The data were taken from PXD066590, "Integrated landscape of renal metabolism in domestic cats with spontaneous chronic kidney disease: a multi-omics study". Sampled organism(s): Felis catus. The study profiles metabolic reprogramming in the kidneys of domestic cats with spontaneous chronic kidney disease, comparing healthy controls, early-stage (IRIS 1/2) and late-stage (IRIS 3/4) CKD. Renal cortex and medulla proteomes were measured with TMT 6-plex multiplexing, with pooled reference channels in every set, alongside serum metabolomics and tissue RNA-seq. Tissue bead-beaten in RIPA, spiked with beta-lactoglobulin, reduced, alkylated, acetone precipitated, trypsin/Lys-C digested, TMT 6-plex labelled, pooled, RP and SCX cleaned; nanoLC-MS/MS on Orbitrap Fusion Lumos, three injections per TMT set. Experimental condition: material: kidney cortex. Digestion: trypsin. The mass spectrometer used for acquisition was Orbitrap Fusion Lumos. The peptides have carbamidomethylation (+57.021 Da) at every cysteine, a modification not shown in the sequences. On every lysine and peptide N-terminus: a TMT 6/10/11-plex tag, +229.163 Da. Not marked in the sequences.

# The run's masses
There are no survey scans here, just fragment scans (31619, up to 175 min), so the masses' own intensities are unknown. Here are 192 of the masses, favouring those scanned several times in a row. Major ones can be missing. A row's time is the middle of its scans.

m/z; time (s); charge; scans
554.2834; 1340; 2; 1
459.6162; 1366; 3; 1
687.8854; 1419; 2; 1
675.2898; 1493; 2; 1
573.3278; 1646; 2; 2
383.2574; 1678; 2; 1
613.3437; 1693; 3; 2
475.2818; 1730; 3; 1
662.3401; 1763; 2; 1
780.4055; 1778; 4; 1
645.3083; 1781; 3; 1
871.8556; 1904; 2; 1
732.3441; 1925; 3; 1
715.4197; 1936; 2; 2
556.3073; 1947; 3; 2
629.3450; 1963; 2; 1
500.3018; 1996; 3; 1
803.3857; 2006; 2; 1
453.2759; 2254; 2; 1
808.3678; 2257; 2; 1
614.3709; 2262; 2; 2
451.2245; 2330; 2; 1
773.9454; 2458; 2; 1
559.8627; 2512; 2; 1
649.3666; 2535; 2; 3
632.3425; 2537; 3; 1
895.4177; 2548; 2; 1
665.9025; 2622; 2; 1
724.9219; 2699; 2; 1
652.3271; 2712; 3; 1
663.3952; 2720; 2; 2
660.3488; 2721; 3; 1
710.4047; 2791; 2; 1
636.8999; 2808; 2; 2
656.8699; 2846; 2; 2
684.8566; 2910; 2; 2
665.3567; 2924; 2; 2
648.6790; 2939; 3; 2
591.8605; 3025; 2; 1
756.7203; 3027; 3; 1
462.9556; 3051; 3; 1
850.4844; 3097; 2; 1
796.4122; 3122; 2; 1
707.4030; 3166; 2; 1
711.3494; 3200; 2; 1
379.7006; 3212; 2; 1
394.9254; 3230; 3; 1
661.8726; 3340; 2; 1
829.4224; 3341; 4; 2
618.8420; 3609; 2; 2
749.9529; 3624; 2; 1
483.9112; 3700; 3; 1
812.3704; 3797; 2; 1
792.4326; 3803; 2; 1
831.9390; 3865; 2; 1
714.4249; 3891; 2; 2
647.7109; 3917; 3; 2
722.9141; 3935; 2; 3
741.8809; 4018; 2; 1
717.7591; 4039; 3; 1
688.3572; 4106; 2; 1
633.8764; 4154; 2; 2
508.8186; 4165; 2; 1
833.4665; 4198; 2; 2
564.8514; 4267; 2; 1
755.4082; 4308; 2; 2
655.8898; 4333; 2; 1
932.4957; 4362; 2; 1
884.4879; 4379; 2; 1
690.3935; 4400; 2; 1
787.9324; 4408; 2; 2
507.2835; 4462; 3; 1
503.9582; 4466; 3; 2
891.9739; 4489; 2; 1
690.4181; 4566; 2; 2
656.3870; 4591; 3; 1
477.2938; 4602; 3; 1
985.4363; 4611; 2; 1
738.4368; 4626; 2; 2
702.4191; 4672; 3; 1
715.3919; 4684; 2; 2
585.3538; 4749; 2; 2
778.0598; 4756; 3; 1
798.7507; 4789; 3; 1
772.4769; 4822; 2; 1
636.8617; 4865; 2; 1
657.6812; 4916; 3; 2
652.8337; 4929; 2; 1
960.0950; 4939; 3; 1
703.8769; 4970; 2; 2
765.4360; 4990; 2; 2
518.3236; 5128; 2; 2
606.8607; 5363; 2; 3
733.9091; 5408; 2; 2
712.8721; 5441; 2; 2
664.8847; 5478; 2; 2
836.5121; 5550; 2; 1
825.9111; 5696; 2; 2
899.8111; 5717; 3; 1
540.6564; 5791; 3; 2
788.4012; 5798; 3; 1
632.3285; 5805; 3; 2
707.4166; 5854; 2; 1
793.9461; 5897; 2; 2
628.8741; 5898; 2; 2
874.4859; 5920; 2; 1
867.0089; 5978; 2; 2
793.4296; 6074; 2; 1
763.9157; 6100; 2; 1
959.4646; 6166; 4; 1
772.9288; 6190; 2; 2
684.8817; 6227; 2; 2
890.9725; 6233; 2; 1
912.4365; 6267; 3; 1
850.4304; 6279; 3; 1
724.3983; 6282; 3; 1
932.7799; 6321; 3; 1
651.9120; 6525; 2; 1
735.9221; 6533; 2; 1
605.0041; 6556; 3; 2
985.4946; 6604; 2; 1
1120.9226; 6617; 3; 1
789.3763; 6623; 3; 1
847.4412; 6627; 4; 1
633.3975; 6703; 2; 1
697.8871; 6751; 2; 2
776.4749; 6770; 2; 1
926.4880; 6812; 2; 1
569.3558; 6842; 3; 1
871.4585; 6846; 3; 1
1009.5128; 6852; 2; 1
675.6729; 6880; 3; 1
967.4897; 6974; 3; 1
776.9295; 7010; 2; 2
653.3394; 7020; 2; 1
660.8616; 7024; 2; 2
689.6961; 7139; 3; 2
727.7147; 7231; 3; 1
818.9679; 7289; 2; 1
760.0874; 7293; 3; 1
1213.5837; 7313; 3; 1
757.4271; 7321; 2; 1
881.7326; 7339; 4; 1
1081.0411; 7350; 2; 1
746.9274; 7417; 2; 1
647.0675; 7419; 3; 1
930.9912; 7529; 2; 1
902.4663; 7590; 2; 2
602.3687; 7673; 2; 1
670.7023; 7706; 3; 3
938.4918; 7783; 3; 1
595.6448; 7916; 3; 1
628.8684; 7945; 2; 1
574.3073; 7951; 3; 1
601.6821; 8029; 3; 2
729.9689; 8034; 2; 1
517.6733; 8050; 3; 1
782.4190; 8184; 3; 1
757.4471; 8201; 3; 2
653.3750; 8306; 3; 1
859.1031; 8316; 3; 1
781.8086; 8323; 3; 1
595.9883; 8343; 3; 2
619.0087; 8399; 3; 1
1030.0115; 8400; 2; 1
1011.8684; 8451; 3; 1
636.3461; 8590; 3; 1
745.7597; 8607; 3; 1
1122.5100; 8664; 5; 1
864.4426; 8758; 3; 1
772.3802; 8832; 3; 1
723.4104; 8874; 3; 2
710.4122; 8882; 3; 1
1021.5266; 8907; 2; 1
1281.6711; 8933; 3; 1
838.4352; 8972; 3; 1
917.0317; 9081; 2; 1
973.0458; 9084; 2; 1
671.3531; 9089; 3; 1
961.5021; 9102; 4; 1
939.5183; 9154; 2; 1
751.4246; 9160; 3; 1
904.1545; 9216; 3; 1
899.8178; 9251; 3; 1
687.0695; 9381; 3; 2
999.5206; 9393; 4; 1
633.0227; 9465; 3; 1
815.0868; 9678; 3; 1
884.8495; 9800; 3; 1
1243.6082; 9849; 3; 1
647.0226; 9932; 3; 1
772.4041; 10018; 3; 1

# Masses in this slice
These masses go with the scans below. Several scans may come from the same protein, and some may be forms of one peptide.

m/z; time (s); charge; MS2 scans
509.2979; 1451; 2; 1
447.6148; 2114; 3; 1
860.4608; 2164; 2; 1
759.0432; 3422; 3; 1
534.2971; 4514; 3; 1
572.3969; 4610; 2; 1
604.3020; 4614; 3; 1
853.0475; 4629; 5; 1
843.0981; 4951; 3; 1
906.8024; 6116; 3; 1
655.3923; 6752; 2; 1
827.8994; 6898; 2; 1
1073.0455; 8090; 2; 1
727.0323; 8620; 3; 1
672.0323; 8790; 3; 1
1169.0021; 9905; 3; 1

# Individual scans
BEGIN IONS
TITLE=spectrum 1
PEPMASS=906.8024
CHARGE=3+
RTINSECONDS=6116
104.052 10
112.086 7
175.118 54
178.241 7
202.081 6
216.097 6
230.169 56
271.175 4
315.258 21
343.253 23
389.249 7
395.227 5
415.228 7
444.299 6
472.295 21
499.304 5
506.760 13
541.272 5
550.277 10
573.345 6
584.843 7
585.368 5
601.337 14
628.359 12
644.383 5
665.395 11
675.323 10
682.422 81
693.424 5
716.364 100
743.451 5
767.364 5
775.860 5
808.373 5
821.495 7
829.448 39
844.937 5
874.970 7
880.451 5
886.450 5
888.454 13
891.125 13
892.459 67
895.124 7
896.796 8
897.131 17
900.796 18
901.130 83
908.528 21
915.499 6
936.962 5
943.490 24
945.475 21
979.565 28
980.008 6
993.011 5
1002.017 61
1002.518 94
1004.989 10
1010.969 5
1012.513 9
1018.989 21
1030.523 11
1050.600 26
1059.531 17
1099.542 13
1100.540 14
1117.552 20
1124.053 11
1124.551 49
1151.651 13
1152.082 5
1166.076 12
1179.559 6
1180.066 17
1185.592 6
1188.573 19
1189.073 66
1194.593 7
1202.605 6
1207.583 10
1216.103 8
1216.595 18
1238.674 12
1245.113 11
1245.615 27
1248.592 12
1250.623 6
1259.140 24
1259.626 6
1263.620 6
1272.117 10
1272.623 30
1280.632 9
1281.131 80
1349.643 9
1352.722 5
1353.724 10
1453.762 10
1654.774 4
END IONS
Ions assigned: 716.364 b(4), 1002.518 y(19)++ iso1, 901.130 prec-NH3+++, 682.422 y(6), 1002.017 y(19)++, 230.169 intact tag, 175.118 y(1), 829.448 b(5), 979.565 y(9)-NH3, 1050.600 y(10)-NH3, 943.490 b(6), 343.253 b(1), 1018.989 b(17)++, 315.258 a(1), 945.475 y(18)++, 472.295 b(2), 908.528 y(8)-NH3, 1117.552 b(8), 1188.573 y(22)++, 1216.595 b(21)++ iso1, 900.796 prec-H2O+++, 1180.066 y(22)-NH3++, 1059.531 y(20)++, 601.337 b(3), 1100.540 b(8)-H2O iso1, 1151.651 y(11)-NH3, 1099.542 b(8)-H2O, 888.454 y(17)++, 1248.592 b(9), 628.359 y(12)++, 1238.674 y(12)-NH3, 1030.523 b(7), 1124.053 y(21)++, 665.395 y(6)-NH3, 104.052 imm. M, 1207.583 b(21)-NH3++, 1453.762 y(14)-NH3, 1349.643 b(10), 1012.513 b(7)-H2O, 1216.103 b(21)++, 584.843 y(11)++, 821.495 y(7)-NH3, 389.249 y(3), 112.086 imm. R-NH3, 216.097 TN internal, 444.299 a(2), 202.081 NS internal, 915.499 a(6), 573.345 a(3), 1179.559 y(22)-H2O++, 844.937 y(16)++, 1352.722 y(13)-NH3, 993.011 y(19)-H2O++, 585.368 y(5), 936.962 y(18)-NH3++, 395.227 PPVT internal, 271.175 y(2)-NH3
Proposed peptide: LEEDINSSMTNSTAASRPPVTLR (0.99)
Source protein: K Homology domain-containing protein (PCBP1, A0ABI7ZIP3)

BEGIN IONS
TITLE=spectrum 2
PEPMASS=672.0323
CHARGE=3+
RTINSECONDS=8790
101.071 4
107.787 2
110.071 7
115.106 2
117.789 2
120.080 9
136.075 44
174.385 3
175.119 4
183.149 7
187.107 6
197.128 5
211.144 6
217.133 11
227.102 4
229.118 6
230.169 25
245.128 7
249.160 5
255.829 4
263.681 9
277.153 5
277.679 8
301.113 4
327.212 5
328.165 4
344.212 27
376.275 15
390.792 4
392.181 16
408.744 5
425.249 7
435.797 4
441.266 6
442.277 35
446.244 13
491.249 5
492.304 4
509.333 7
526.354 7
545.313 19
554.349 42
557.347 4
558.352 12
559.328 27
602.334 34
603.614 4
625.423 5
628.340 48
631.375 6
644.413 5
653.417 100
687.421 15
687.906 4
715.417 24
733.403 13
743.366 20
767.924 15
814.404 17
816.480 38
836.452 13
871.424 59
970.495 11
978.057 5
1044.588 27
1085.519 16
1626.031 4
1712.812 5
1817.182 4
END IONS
Ions assigned: 653.417 b(4), 871.424 y(9), 628.340 y(6), 136.075 imm. Y, 554.349 b(3), 816.480 b(5), 442.277 y(4), 344.212 b(1), 1044.588 b(7), 230.169 intact tag, 743.366 y(7), 814.404 y(8), 392.181 YLD internal, 1085.519 y(11), 970.495 y(10), 425.249 y(4)-NH3, 183.149 PL-CO internal, 526.354 a(3), 441.266 b(2), 211.144 PL internal, 229.118 LD internal, 277.153 YL internal, 327.212 y(3)-H2O, 249.160 YL-CO internal, 491.249 VYLD internal, 625.423 a(4), 301.113 GADG internal, 227.102 EP internal, 175.119 y(1)
Proposed peptide: NPLVYLDVGADGEPLGR (0.99)
Source protein: Peptidyl-prolyl cis-trans isomerase (PPIF, A0ABI7Z3F0)

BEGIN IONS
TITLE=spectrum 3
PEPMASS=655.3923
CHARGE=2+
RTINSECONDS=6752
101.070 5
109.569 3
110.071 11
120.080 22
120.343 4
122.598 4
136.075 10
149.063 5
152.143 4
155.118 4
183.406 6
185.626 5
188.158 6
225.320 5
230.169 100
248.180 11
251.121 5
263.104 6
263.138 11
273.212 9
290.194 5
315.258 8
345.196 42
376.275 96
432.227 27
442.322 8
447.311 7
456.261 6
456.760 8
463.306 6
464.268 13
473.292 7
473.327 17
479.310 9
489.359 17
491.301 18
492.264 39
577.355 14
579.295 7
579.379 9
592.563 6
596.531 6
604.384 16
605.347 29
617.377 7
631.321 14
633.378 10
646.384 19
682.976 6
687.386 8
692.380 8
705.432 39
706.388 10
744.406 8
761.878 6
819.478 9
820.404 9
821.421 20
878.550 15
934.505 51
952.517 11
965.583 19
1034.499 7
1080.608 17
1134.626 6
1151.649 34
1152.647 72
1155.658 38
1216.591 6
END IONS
Ions assigned: 230.169 intact tag, 376.275 y(1), 934.505 b(6), 345.196 b(1), 705.432 y(4), 492.264 b(2), 605.347 b(3), 120.080 imm. F, 646.384 prec-H2O++, 965.583 y(6), 491.301 y(2), 604.384 y(3), 577.355 a(3), 464.268 a(2), 706.388 b(4), 819.478 b(5), 473.292 y(2)-H2O
Proposed peptide: DFITLDK (0.95)
Source protein: Torsin-1A-interacting protein 1 (TOR1AIP1, A0ABI7WCU7)

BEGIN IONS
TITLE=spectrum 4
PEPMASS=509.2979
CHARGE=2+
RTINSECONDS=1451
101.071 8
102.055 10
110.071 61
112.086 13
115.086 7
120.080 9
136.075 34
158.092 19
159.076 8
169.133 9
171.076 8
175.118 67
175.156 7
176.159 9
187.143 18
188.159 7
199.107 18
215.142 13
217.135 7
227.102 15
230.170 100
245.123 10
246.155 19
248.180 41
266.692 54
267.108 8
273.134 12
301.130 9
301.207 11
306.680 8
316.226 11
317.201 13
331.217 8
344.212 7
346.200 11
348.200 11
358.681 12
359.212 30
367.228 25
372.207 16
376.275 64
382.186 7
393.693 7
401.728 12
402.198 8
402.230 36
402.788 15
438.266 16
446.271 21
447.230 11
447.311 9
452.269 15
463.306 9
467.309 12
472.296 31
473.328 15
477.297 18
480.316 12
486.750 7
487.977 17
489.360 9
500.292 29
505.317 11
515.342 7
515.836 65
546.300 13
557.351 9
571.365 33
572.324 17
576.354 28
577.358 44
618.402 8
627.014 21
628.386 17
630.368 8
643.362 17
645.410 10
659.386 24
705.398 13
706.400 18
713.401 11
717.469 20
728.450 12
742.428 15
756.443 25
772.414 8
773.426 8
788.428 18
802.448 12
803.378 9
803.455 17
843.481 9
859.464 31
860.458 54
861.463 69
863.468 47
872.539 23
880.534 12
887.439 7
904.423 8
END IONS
Ions assigned: 230.170 intact tag, 175.118 y(1), 571.365 b(3), 472.296 b(2), 359.212 b(1), 500.292 prec-H2O++, 756.443 b(5), 659.386 y(6), 158.092 y(1)-NH3, 628.386 b(4), 546.300 y(5), 112.086 imm. R-NH3, 728.450 a(5), 447.230 y(4), 245.123 y(2)-NH3, 102.055 imm. E, 843.481 b(6), 331.217 a(1), 101.071 imm. Q
Proposed peptide: ELVGQSR (0.98)
Source protein: Ladinin-1 (LAD1, A0ABI7W7U8)

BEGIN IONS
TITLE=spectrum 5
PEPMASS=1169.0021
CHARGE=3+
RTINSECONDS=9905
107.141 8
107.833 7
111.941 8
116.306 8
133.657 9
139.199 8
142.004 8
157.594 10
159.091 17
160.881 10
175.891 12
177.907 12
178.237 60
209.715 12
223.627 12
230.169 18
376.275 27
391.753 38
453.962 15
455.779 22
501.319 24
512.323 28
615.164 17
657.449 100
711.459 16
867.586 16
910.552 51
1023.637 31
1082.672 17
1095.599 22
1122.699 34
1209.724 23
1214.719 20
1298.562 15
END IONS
Ions assigned: 657.449 y(4), 910.552 b(7), 1122.699 b(9), 1023.637 b(8), 376.275 y(1), 501.319 b(3), 1209.724 b(10), 230.169 intact tag, 1082.672 y(9), 159.091 imm. W, 711.459 b(5), 867.586 y(6)
Proposed peptide: GLTPLAQIVSWSQVGVEPSIMGTGPIPAIK (0.90)
Source protein: Acetyl-CoA acetyltransferase 2 (HMGCLL1, A0ABI7Z4M2)

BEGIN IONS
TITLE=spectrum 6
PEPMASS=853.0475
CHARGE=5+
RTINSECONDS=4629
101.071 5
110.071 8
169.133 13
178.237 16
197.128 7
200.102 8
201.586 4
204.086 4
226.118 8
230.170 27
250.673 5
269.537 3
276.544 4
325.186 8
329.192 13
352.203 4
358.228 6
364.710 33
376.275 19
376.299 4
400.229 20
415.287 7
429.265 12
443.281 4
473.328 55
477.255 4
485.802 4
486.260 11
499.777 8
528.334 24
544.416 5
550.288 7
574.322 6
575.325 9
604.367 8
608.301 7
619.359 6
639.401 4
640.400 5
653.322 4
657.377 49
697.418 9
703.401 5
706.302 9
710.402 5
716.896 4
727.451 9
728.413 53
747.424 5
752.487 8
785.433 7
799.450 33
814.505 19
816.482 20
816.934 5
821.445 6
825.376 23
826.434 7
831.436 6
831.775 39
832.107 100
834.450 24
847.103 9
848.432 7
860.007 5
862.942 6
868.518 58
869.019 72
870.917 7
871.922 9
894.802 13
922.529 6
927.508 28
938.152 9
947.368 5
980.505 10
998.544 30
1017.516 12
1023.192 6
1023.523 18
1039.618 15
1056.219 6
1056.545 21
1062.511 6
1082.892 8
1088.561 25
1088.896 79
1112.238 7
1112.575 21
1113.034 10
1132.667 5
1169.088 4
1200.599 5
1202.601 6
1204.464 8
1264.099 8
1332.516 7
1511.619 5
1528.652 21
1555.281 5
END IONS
Ions assigned: 1088.896 y(26)+++ iso1, 869.019 y(12)++ iso1, 868.518 y(12)++, 473.328 y(2), 728.413 b(5), 657.377 b(4), 799.450 b(6), 998.544 b(8), 927.508 b(7), 230.170 intact tag, 1088.561 y(26)+++, 528.334 b(3), 1056.545 y(25)+++ iso1, 1112.575 y(27)+++ iso1, 814.505 y(5), 376.275 y(1), 1023.523 y(24)+++ iso1, 1039.618 y(7), 894.802 y(21)+++, 429.265 b(2), 980.505 y(23)+++, 697.418 PGQGK internal, 727.451 y(9)++, 325.186 PVQ internal, 604.367 y(3), 1112.238 y(27)+++, 1056.219 y(25)+++, 358.228 b(1), 1023.192 y(24)+++, 860.007 y(12)-NH3++, 101.071 imm. Q, 640.400 QGKP internal, 710.402 b(5)-H2O, 653.322 PVQQEA internal
Proposed peptide: QAVEAAQAPVQQEAEEGRDSSDPGQGKPQPLMPK (0.99)
Source protein: Ladinin-1 (LAD1, A0ABI7W7U8)
Further peaks fit a co-eluting peptide: NVM[+15.9949]LLPVGSADDGAHSQNEK, charge 3, m/z 852.77; its peaks: 443.281 b(2), 619.359 y(3), 703.401 b(4), 747.424 y(4), 816.482 b(5), 834.450 y(5)

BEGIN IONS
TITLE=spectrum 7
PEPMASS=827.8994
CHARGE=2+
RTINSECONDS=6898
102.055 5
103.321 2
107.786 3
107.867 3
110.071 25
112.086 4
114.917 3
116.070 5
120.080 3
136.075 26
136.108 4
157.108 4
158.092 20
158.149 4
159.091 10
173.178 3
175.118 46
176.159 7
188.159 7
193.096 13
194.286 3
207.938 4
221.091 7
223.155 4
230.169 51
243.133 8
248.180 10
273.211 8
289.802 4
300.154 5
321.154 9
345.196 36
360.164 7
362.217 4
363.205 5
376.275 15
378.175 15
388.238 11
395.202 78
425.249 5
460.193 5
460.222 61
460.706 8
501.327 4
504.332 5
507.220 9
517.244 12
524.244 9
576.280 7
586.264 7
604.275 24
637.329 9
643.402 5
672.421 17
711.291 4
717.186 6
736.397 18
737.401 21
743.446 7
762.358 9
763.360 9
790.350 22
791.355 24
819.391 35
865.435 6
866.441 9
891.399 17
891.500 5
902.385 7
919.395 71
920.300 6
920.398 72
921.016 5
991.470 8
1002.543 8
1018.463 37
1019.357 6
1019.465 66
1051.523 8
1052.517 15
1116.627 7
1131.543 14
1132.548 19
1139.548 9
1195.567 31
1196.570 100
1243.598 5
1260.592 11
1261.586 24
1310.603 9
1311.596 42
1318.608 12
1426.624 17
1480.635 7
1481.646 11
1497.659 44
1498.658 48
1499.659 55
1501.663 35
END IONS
Ions assigned: 395.202 y(3), 920.398 b(6) iso1, 919.395 b(6), 460.222 b(2), 230.169 intact tag, 175.118 y(1), 1018.463 b(7), 345.196 b(1), 1195.567 y(10), 136.075 imm. Y, 604.275 b(4), 790.350 b(5), 158.092 y(1)-NH3, 1132.548 b(8) iso1, 736.397 y(6), 891.399 a(6), 378.175 y(3)-NH3, 1131.543 b(8), 517.244 b(3), 1260.592 b(9), 159.091 imm. W, 762.358 a(5), 321.154 y(2)-NH3, 507.220 y(4)-NH3, 637.329 y(5), 1310.603 y(11), 524.244 y(4), 1051.523 y(8), 576.280 a(4), 586.264 b(4)-H2O, 865.435 y(7), 300.154 IEG internal, 102.055 imm. E, 157.108 y(1)-H2O, 112.086 imm. R-NH3
Proposed peptide: DDGSWEVIEGYR (0.99)
Source protein: Glutamate dehydrogenase 1, mitochondrial (GLUD1, A0ABI7WMV6)

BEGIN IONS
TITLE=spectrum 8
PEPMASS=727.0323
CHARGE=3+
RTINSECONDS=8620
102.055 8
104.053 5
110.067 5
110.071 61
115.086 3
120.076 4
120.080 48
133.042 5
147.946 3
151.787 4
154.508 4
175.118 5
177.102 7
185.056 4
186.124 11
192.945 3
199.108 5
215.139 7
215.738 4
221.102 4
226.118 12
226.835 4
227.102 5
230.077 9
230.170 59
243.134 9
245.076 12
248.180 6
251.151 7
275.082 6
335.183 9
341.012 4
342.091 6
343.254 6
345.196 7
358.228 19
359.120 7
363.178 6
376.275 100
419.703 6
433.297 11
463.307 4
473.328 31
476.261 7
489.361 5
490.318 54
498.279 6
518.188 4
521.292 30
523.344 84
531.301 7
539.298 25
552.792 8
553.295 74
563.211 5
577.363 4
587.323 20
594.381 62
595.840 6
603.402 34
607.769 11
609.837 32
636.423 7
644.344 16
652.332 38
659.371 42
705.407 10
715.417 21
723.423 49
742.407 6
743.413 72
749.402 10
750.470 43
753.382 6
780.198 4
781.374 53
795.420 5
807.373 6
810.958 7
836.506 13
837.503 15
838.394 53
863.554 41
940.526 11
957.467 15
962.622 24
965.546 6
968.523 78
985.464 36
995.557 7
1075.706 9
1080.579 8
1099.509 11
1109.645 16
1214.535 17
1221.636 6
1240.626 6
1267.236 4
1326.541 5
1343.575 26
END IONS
Ions assigned: 376.275 y(1), 523.344 y(2), 594.381 y(3), 230.170 intact tag, 838.394 b(5), 781.374 b(4), 723.423 y(4), 120.080 imm. F, 652.332 b(3), 985.464 b(6), 521.292 b(2), 1343.575 b(9), 358.228 b(1), 1214.535 b(8), 957.467 a(6), 836.506 y(5), 1099.509 b(7), 705.407 y(4)-H2O, 102.055 imm. E, 1080.579 y(7), 359.120 NDE internal, 965.546 y(6), 753.382 a(4), 1326.541 b(9)-NH3, 104.053 imm. M
Proposed peptide: QYMEGFNDELEAFK (0.99)
Source protein: Hsp90 co-chaperone Cdc37 (CDC37, A0ABI8AJE7)
Further peaks fit a co-eluting peptide: IEDGVPQHLVLFLGGK, charge 3, m/z 727.43; its peaks: 433.297 y(2), 490.318 y(3), 587.323 b(3), 603.402 y(4), 644.344 b(4), 743.413 b(5), 750.470 y(5), 863.554 y(6), 962.622 y(7), 968.523 b(7), 1075.706 y(8)

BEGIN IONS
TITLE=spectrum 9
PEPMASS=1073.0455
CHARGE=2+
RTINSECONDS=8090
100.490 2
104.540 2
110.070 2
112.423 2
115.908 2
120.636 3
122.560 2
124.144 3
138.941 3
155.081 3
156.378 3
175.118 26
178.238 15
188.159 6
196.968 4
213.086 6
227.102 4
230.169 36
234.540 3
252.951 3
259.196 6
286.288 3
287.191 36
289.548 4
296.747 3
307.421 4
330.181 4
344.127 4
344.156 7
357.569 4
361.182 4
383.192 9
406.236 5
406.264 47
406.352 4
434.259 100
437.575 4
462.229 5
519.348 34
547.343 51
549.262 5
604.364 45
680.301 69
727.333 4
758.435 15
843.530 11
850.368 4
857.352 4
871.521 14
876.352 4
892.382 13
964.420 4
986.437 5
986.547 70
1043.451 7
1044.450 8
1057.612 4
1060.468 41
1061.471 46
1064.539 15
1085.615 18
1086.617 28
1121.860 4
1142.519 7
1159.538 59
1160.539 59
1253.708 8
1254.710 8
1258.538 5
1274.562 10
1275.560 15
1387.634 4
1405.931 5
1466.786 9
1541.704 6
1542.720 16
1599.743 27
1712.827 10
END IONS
Ions assigned: 434.259 b(2), 986.547 b(8), 680.301 y(6), 1159.538 y(11), 1160.539 y(11) iso1, 547.343 b(3), 406.264 a(2), 1061.471 y(10) iso1, 604.364 b(4), 1060.468 y(10), 287.191 b(1), 230.169 intact tag, 519.348 a(3), 175.118 y(1), 1085.615 b(9), 758.435 b(6), 1275.560 y(12) iso1, 871.521 b(7), 892.382 y(8), 843.530 a(7), 1274.562 y(12), 383.192 PGID internal, 1044.450 y(10)-NH3 iso1, 1254.710 b(11) iso1, 1253.708 b(11), 344.156 y(3)-NH3, 1043.451 y(10)-NH3, 1142.519 y(11)-NH3, 213.086 PD internal, 259.196 a(1), 462.229 y(4), 549.262 y(5), 361.182 y(3), 344.127 PDM internal, 155.081 GP internal
Proposed peptide: GFIGPGIDVPAPDMSTGER (0.99)
Source protein: Glutamate dehydrogenase 1, mitochondrial (GLUD1, A0ABI7WMV6)

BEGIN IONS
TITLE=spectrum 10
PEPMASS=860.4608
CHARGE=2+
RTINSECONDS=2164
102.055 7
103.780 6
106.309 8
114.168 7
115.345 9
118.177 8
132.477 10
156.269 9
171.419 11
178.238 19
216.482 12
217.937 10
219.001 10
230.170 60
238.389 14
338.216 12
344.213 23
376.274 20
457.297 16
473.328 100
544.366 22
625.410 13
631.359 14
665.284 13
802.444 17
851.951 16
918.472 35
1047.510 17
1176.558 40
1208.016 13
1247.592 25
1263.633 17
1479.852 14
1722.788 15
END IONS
Ions assigned: 473.328 y(2), 230.170 intact tag, 1176.558 b(9), 918.472 b(7), 1247.592 b(10), 344.213 b(1), 544.366 y(3), 376.274 y(1), 1047.510 b(8), 802.444 y(5), 1263.633 y(10), 851.951 prec-NH3++, 457.297 b(2), 631.359 b(4), 102.055 imm. E
Proposed peptide: NLSSATDEEAPK (0.99)
Source protein: Ladinin-1 (LAD1, A0ABI7W7U8)

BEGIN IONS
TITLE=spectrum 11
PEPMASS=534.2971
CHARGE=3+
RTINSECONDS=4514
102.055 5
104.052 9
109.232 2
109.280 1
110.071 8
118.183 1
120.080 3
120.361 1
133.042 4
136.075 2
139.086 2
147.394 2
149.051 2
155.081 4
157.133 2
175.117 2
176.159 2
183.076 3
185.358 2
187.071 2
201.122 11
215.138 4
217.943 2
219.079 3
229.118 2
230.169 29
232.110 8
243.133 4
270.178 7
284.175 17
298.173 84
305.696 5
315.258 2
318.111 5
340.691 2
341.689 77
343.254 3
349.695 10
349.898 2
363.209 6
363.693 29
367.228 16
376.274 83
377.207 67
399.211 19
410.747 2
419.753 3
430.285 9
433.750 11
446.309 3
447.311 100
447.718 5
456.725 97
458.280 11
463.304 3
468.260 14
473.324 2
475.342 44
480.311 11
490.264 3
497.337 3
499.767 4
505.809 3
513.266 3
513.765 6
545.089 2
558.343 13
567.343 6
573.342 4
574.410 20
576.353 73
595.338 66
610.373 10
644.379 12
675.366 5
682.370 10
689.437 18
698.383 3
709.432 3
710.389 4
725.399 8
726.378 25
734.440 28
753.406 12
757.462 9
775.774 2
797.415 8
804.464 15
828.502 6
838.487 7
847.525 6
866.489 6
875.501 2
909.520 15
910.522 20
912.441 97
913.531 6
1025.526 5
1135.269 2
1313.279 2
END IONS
Ions assigned: 447.311 y(2), 912.441 b(6), 456.725 b(6)++, 298.173 b(3)++, 376.274 y(1), 576.353 y(3), 595.338 b(3), 363.693 b(4)++, 230.169 intact tag, 726.378 b(4), 399.211 b(5)++, 689.437 y(4), 367.228 b(1), 804.464 y(5), 558.343 y(3)-H2O, 480.311 b(2), 201.122 LD-CO internal, 104.052 imm. M, 430.285 y(2)-NH3, 797.415 b(5), 110.071 imm. H, 567.343 a(3), 318.111 DMA internal, 447.718 b(6)-H2O++, 1025.526 b(7), 102.055 imm. E, 243.133 LE internal, 215.138 LE-CO internal, 698.383 a(4), 513.266 b(7)++, 875.501 y(6), 229.118 LD internal, 187.071 AD internal
Proposed peptide: HLDMADLEAK (0.99)
Source protein: Aminotransferase class I/classII large domain-containing protein (GCAT, A0ABI8A3Y7)

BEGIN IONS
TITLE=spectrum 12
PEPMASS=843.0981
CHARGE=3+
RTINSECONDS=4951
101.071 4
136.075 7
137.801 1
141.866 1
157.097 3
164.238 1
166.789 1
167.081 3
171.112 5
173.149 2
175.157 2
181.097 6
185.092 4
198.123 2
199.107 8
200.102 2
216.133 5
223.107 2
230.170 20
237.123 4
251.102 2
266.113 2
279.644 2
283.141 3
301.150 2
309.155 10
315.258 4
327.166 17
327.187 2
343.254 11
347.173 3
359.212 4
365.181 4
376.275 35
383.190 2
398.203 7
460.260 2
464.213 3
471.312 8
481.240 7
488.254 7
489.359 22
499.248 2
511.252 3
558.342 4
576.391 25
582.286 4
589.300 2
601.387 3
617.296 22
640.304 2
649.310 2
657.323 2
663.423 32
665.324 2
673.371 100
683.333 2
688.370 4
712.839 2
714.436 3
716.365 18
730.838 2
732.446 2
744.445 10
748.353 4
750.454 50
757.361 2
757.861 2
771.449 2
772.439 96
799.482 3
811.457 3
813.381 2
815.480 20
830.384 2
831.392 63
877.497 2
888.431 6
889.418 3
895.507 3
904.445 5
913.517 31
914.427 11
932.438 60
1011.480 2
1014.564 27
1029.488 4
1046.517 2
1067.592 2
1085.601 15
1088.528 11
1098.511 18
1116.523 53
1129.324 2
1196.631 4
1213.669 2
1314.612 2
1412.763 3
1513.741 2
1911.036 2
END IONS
Ions assigned: 831.392 b(5), 932.438 b(6), 1116.523 b(8), 750.454 y(5), 376.275 y(1), 663.423 y(4), 913.517 y(6), 1014.564 y(7), 576.391 y(3), 489.359 y(2), 617.296 b(3), 230.170 intact tag, 716.365 b(4), 1098.511 b(8)-H2O, 327.166 PTQ internal, 1085.601 y(8), 1088.528 a(8), 914.427 b(6)-H2O, 309.155 PTQ-H2O internal, 199.107 TP internal, 398.203 PTQA internal, 136.075 imm. Y, 488.254 b(2), 181.097 TP-H2O internal, 171.112 TP-CO internal, 904.445 a(6), 359.212 b(1), 1029.488 b(7), 1196.631 y(9)-NH3, 185.092 PS internal, 582.286 PSPTQA internal, 688.370 a(4), 101.071 imm. Q, 283.141 TQA-H2O internal, 157.097 PS-CO internal, 895.507 y(6)-H2O, 464.213 QATY internal, 511.252 PSPTQ internal, 167.081 PS-H2O internal, 1067.592 y(8)-H2O, 200.102 QA internal, 732.446 y(5)-H2O, 1314.612 b(10), 1213.669 y(9), 589.300 a(3), 813.381 b(5)-H2O, 223.107 YS-CO internal, 460.260 a(2), 1011.480 b(7)-H2O, 383.190 TPSP internal, 499.248 PTQAT internal, 251.102 YS internal, 301.150 TQA internal
Proposed peptide: EEEVDTPSPTQATYSSSLK (0.99)
Source protein: Ladinin-1 (LAD1, A0ABI7W7U8)

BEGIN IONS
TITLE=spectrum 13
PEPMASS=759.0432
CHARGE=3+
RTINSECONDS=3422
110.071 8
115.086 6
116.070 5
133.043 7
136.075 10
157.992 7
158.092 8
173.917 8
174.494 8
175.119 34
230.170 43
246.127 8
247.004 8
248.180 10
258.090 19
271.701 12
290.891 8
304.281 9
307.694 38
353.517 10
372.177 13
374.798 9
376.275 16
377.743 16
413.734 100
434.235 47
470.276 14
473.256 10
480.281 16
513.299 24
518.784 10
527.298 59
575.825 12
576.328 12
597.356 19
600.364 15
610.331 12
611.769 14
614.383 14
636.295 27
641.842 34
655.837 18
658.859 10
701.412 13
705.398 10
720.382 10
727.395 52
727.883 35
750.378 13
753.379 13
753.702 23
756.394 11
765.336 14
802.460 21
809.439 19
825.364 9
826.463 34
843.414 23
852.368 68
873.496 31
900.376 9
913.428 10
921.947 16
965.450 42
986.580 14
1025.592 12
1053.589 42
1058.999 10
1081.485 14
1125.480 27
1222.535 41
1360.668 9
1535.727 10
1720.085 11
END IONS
Ions assigned: 413.734 b(5)++, 852.368 y(8), 527.298 b(7)++, 434.235 y(4), 230.170 intact tag, 965.450 y(9), 1053.589 b(7), 1222.535 y(11), 307.694 b(3)++, 826.463 b(5), 175.119 y(1), 1125.480 y(10), 636.295 y(6), 597.356 b(3)-NH3, 809.439 b(5)-NH3, 258.090 PC internal, 655.837 b(9)++, 614.383 b(3), 611.769 y(11)++, 765.336 y(7), 470.276 b(6)++, 576.328 b(8)++ iso1, 575.825 b(8)++, 1025.592 a(7), 518.784 b(7)-NH3++, 158.092 y(1)-NH3, 133.043 imm. C(cam)
Proposed peptide: LRDPDINPCLSESDASTR (0.99)
Source protein: Coiled-coil-helix-coiled-coil-helix domain-containing protein 7 (CHCHD7, A0ABI7XYR3)

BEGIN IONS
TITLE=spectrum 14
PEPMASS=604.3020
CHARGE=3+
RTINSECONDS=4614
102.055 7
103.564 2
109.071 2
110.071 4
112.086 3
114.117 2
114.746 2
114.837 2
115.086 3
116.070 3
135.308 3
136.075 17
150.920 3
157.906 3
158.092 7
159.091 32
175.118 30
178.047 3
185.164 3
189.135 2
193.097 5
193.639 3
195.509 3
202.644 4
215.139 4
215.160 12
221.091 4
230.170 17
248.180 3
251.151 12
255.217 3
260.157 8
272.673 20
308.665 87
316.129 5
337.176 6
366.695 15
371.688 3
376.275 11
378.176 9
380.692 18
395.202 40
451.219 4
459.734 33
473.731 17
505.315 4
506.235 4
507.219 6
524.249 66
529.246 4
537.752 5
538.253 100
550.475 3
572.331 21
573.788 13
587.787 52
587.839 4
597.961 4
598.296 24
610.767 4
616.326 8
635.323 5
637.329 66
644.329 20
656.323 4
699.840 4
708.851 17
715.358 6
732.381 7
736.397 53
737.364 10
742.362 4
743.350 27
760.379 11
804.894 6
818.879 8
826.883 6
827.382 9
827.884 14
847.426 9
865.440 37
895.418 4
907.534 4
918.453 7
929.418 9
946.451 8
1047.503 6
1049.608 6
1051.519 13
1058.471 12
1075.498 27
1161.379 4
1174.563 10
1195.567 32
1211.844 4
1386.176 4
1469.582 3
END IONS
Against scan 7, the neutral mass is about 156.10 Da heavier. Recurring here: that scan's y(1), y(3), y(4), y(5), y(6), y(7), y(8) and y(10). Shifted by that mass: that scan's b(2) to 616.326 (b(3) here), b(4) to 760.379 (b(5) here), b(5) to 946.451 (b(6) here), b(6) to 1075.498 (b(7) here), b(7) to 1174.563 (b(8) here).
Ions assigned: 538.253 b(7)++, 308.665 b(3)++, 524.249 y(4), 637.329 y(5), 736.397 y(6), 587.787 b(8)++, 395.202 y(3), 865.440 y(7), 159.091 imm. W, 1195.567 y(10), 175.118 y(1), 743.350 b(5)-NH3, 1075.498 b(7), 644.329 b(9)++, 380.692 b(5)++, 136.075 imm. Y, 473.731 b(6)++, 708.851 b(10)++, 230.170 intact tag, 1051.519 y(8), 251.151 b(2)++, 1058.471 b(7)-NH3, 760.379 b(5), 737.364 b(11)++, 1174.563 b(8), 847.426 y(7)-H2O, 378.176 y(3)-NH3, 946.451 b(6), 616.326 b(3), 732.381 a(5), 158.092 y(1)-NH3, 102.055 imm. E, 337.176 b(4)++, 507.219 y(4)-NH3, 1047.503 a(7), 316.129 WE internal, 635.323 b(9)-H2O++, 193.097 GY-CO internal, 656.323 b(4)-NH3, 529.246 b(7)-H2O++, 221.091 GY internal, 506.235 y(4)-H2O, 699.840 b(10)-H2O++, 742.362 b(5)-H2O, 371.688 b(5)-H2O++, 193.639 b(1)++, 112.086 imm. R-NH3
Proposed peptide: RDDGSWEVIEGYR (0.99)
Source protein: Glutamate dehydrogenase 1, mitochondrial (GLUD1, A0ABI7WMV6)

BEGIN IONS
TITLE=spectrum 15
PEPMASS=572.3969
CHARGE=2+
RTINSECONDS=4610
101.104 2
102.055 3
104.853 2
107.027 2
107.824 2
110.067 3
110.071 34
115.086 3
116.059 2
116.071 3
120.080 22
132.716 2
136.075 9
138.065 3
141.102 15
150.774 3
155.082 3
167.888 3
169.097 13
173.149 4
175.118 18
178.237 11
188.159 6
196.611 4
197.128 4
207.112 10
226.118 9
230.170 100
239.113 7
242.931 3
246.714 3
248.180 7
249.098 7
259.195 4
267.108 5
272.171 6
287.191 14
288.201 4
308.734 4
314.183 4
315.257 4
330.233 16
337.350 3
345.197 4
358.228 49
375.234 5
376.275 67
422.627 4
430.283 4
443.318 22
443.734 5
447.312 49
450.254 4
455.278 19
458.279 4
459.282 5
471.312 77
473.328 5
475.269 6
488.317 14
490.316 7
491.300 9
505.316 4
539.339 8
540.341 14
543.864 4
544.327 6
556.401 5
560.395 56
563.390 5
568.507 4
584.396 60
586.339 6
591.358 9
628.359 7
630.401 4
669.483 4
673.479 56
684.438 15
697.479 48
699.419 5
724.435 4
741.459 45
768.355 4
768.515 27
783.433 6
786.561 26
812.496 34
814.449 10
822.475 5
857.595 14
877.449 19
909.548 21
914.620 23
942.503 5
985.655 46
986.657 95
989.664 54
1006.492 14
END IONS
Ions assigned: 230.170 intact tag, 471.312 b(3), 376.275 y(1), 584.396 b(4), 673.479 y(4), 560.395 y(3), 358.228 b(2), 447.312 y(2), 697.479 b(5), 768.515 b(6), 786.561 y(5), 443.318 a(3), 330.233 a(2), 287.191 b(1), 857.595 y(6), 556.401 a(4), 563.390 prec-H2O++, 259.195 a(1), 430.283 y(2)-NH3, 669.483 a(5)
Proposed peptide: GAIILAK (0.99)
Source protein: Small ribosomal subunit protein uS5 (RPS2, A0ABI7WAC1)

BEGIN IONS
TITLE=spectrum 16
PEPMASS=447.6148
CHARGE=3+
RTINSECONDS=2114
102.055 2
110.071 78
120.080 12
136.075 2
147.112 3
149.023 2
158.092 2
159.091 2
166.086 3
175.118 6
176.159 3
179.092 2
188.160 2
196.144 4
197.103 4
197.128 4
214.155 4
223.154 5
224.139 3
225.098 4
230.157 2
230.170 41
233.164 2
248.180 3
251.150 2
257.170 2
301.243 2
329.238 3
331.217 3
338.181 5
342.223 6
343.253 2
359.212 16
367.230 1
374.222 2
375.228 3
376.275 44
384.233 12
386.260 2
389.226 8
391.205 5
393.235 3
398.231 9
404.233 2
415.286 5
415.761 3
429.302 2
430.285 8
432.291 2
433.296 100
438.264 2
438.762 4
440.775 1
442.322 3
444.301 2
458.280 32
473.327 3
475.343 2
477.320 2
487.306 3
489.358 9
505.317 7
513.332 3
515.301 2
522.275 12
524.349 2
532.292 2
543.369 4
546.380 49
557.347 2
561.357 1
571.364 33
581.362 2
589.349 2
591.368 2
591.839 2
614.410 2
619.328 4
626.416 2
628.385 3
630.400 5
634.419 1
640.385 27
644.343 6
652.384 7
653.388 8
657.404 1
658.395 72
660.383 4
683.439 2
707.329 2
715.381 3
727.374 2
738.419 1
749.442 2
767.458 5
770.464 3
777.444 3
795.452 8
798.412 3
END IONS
Ions assigned: 433.296 y(2), 110.071 imm. H, 658.395 b(4), 546.380 y(3), 376.275 y(1), 230.170 intact tag, 571.364 b(3), 458.280 b(2), 640.385 b(4)-H2O, 359.212 b(1), 398.231 b(5)++, 430.285 a(2), 389.226 b(5)-H2O++, 795.452 b(5), 342.223 y(4)++, 415.286 y(2)-H2O, 338.181 ISH internal, 223.154 HI-CO internal, 767.458 a(5), 630.400 a(4), 543.369 a(3), 197.103 SH-CO internal, 225.098 SH internal, 770.464 y(5), 331.217 a(1), 777.444 b(5)-H2O, 102.055 imm. E, 683.439 y(4), 251.150 HI internal
Proposed peptide: EVISHIGK (0.99)
Source protein: Syntaxin-18 (STX18, A0ABI8A0J2)

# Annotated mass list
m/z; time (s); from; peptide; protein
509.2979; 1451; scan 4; ELVGQSR; LAD1
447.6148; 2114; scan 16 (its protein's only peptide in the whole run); EVISHIGK; STX18 (rests on one peptide)
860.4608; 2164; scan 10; NLSSATDEEAPK; LAD1
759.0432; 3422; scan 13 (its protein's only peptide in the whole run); LRDPDINPCLSESDASTR; CHCHD7 (rests on one peptide)
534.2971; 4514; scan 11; HLDMADLEAK; GCAT
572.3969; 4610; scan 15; GAIILAK; RPS2
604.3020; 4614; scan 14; RDDGSWEVIEGYR; GLUD1
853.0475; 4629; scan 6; QAVEAAQAPVQQEAEEGRDSSDPGQGKPQPLMPK; LAD1
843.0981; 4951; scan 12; EEEVDTPSPTQATYSSSLK; LAD1
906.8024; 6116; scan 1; LEEDINSSMTNSTAASRPPVTLR; PCBP1
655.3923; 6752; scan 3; DFITLDK; TOR1AIP1
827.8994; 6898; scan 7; DDGSWEVIEGYR; GLUD1
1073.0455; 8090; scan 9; GFIGPGIDVPAPDMSTGER; GLUD1
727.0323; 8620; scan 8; QYMEGFNDELEAFK; CDC37
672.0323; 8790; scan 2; NPLVYLDVGADGEPLGR; PPIF
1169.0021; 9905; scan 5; GLTPLAQIVSWSQVGVEPSIMGTGPIPAIK; HMGCLL1

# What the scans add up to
- Scans 4, 6, 10 and 12: 4 peptides of Ladinin-1 (LAD1, A0ABI7W7U8). These scans cover residues 41-52, 101-134, 346-364 and 445-451 of its 514 residues.
- Scans 7, 9 and 14: 3 peptides of Glutamate dehydrogenase 1, mitochondrial (GLUD1, A0ABI7WMV6). These scans cover residues 131-143 and 220-238 of its 565 residues.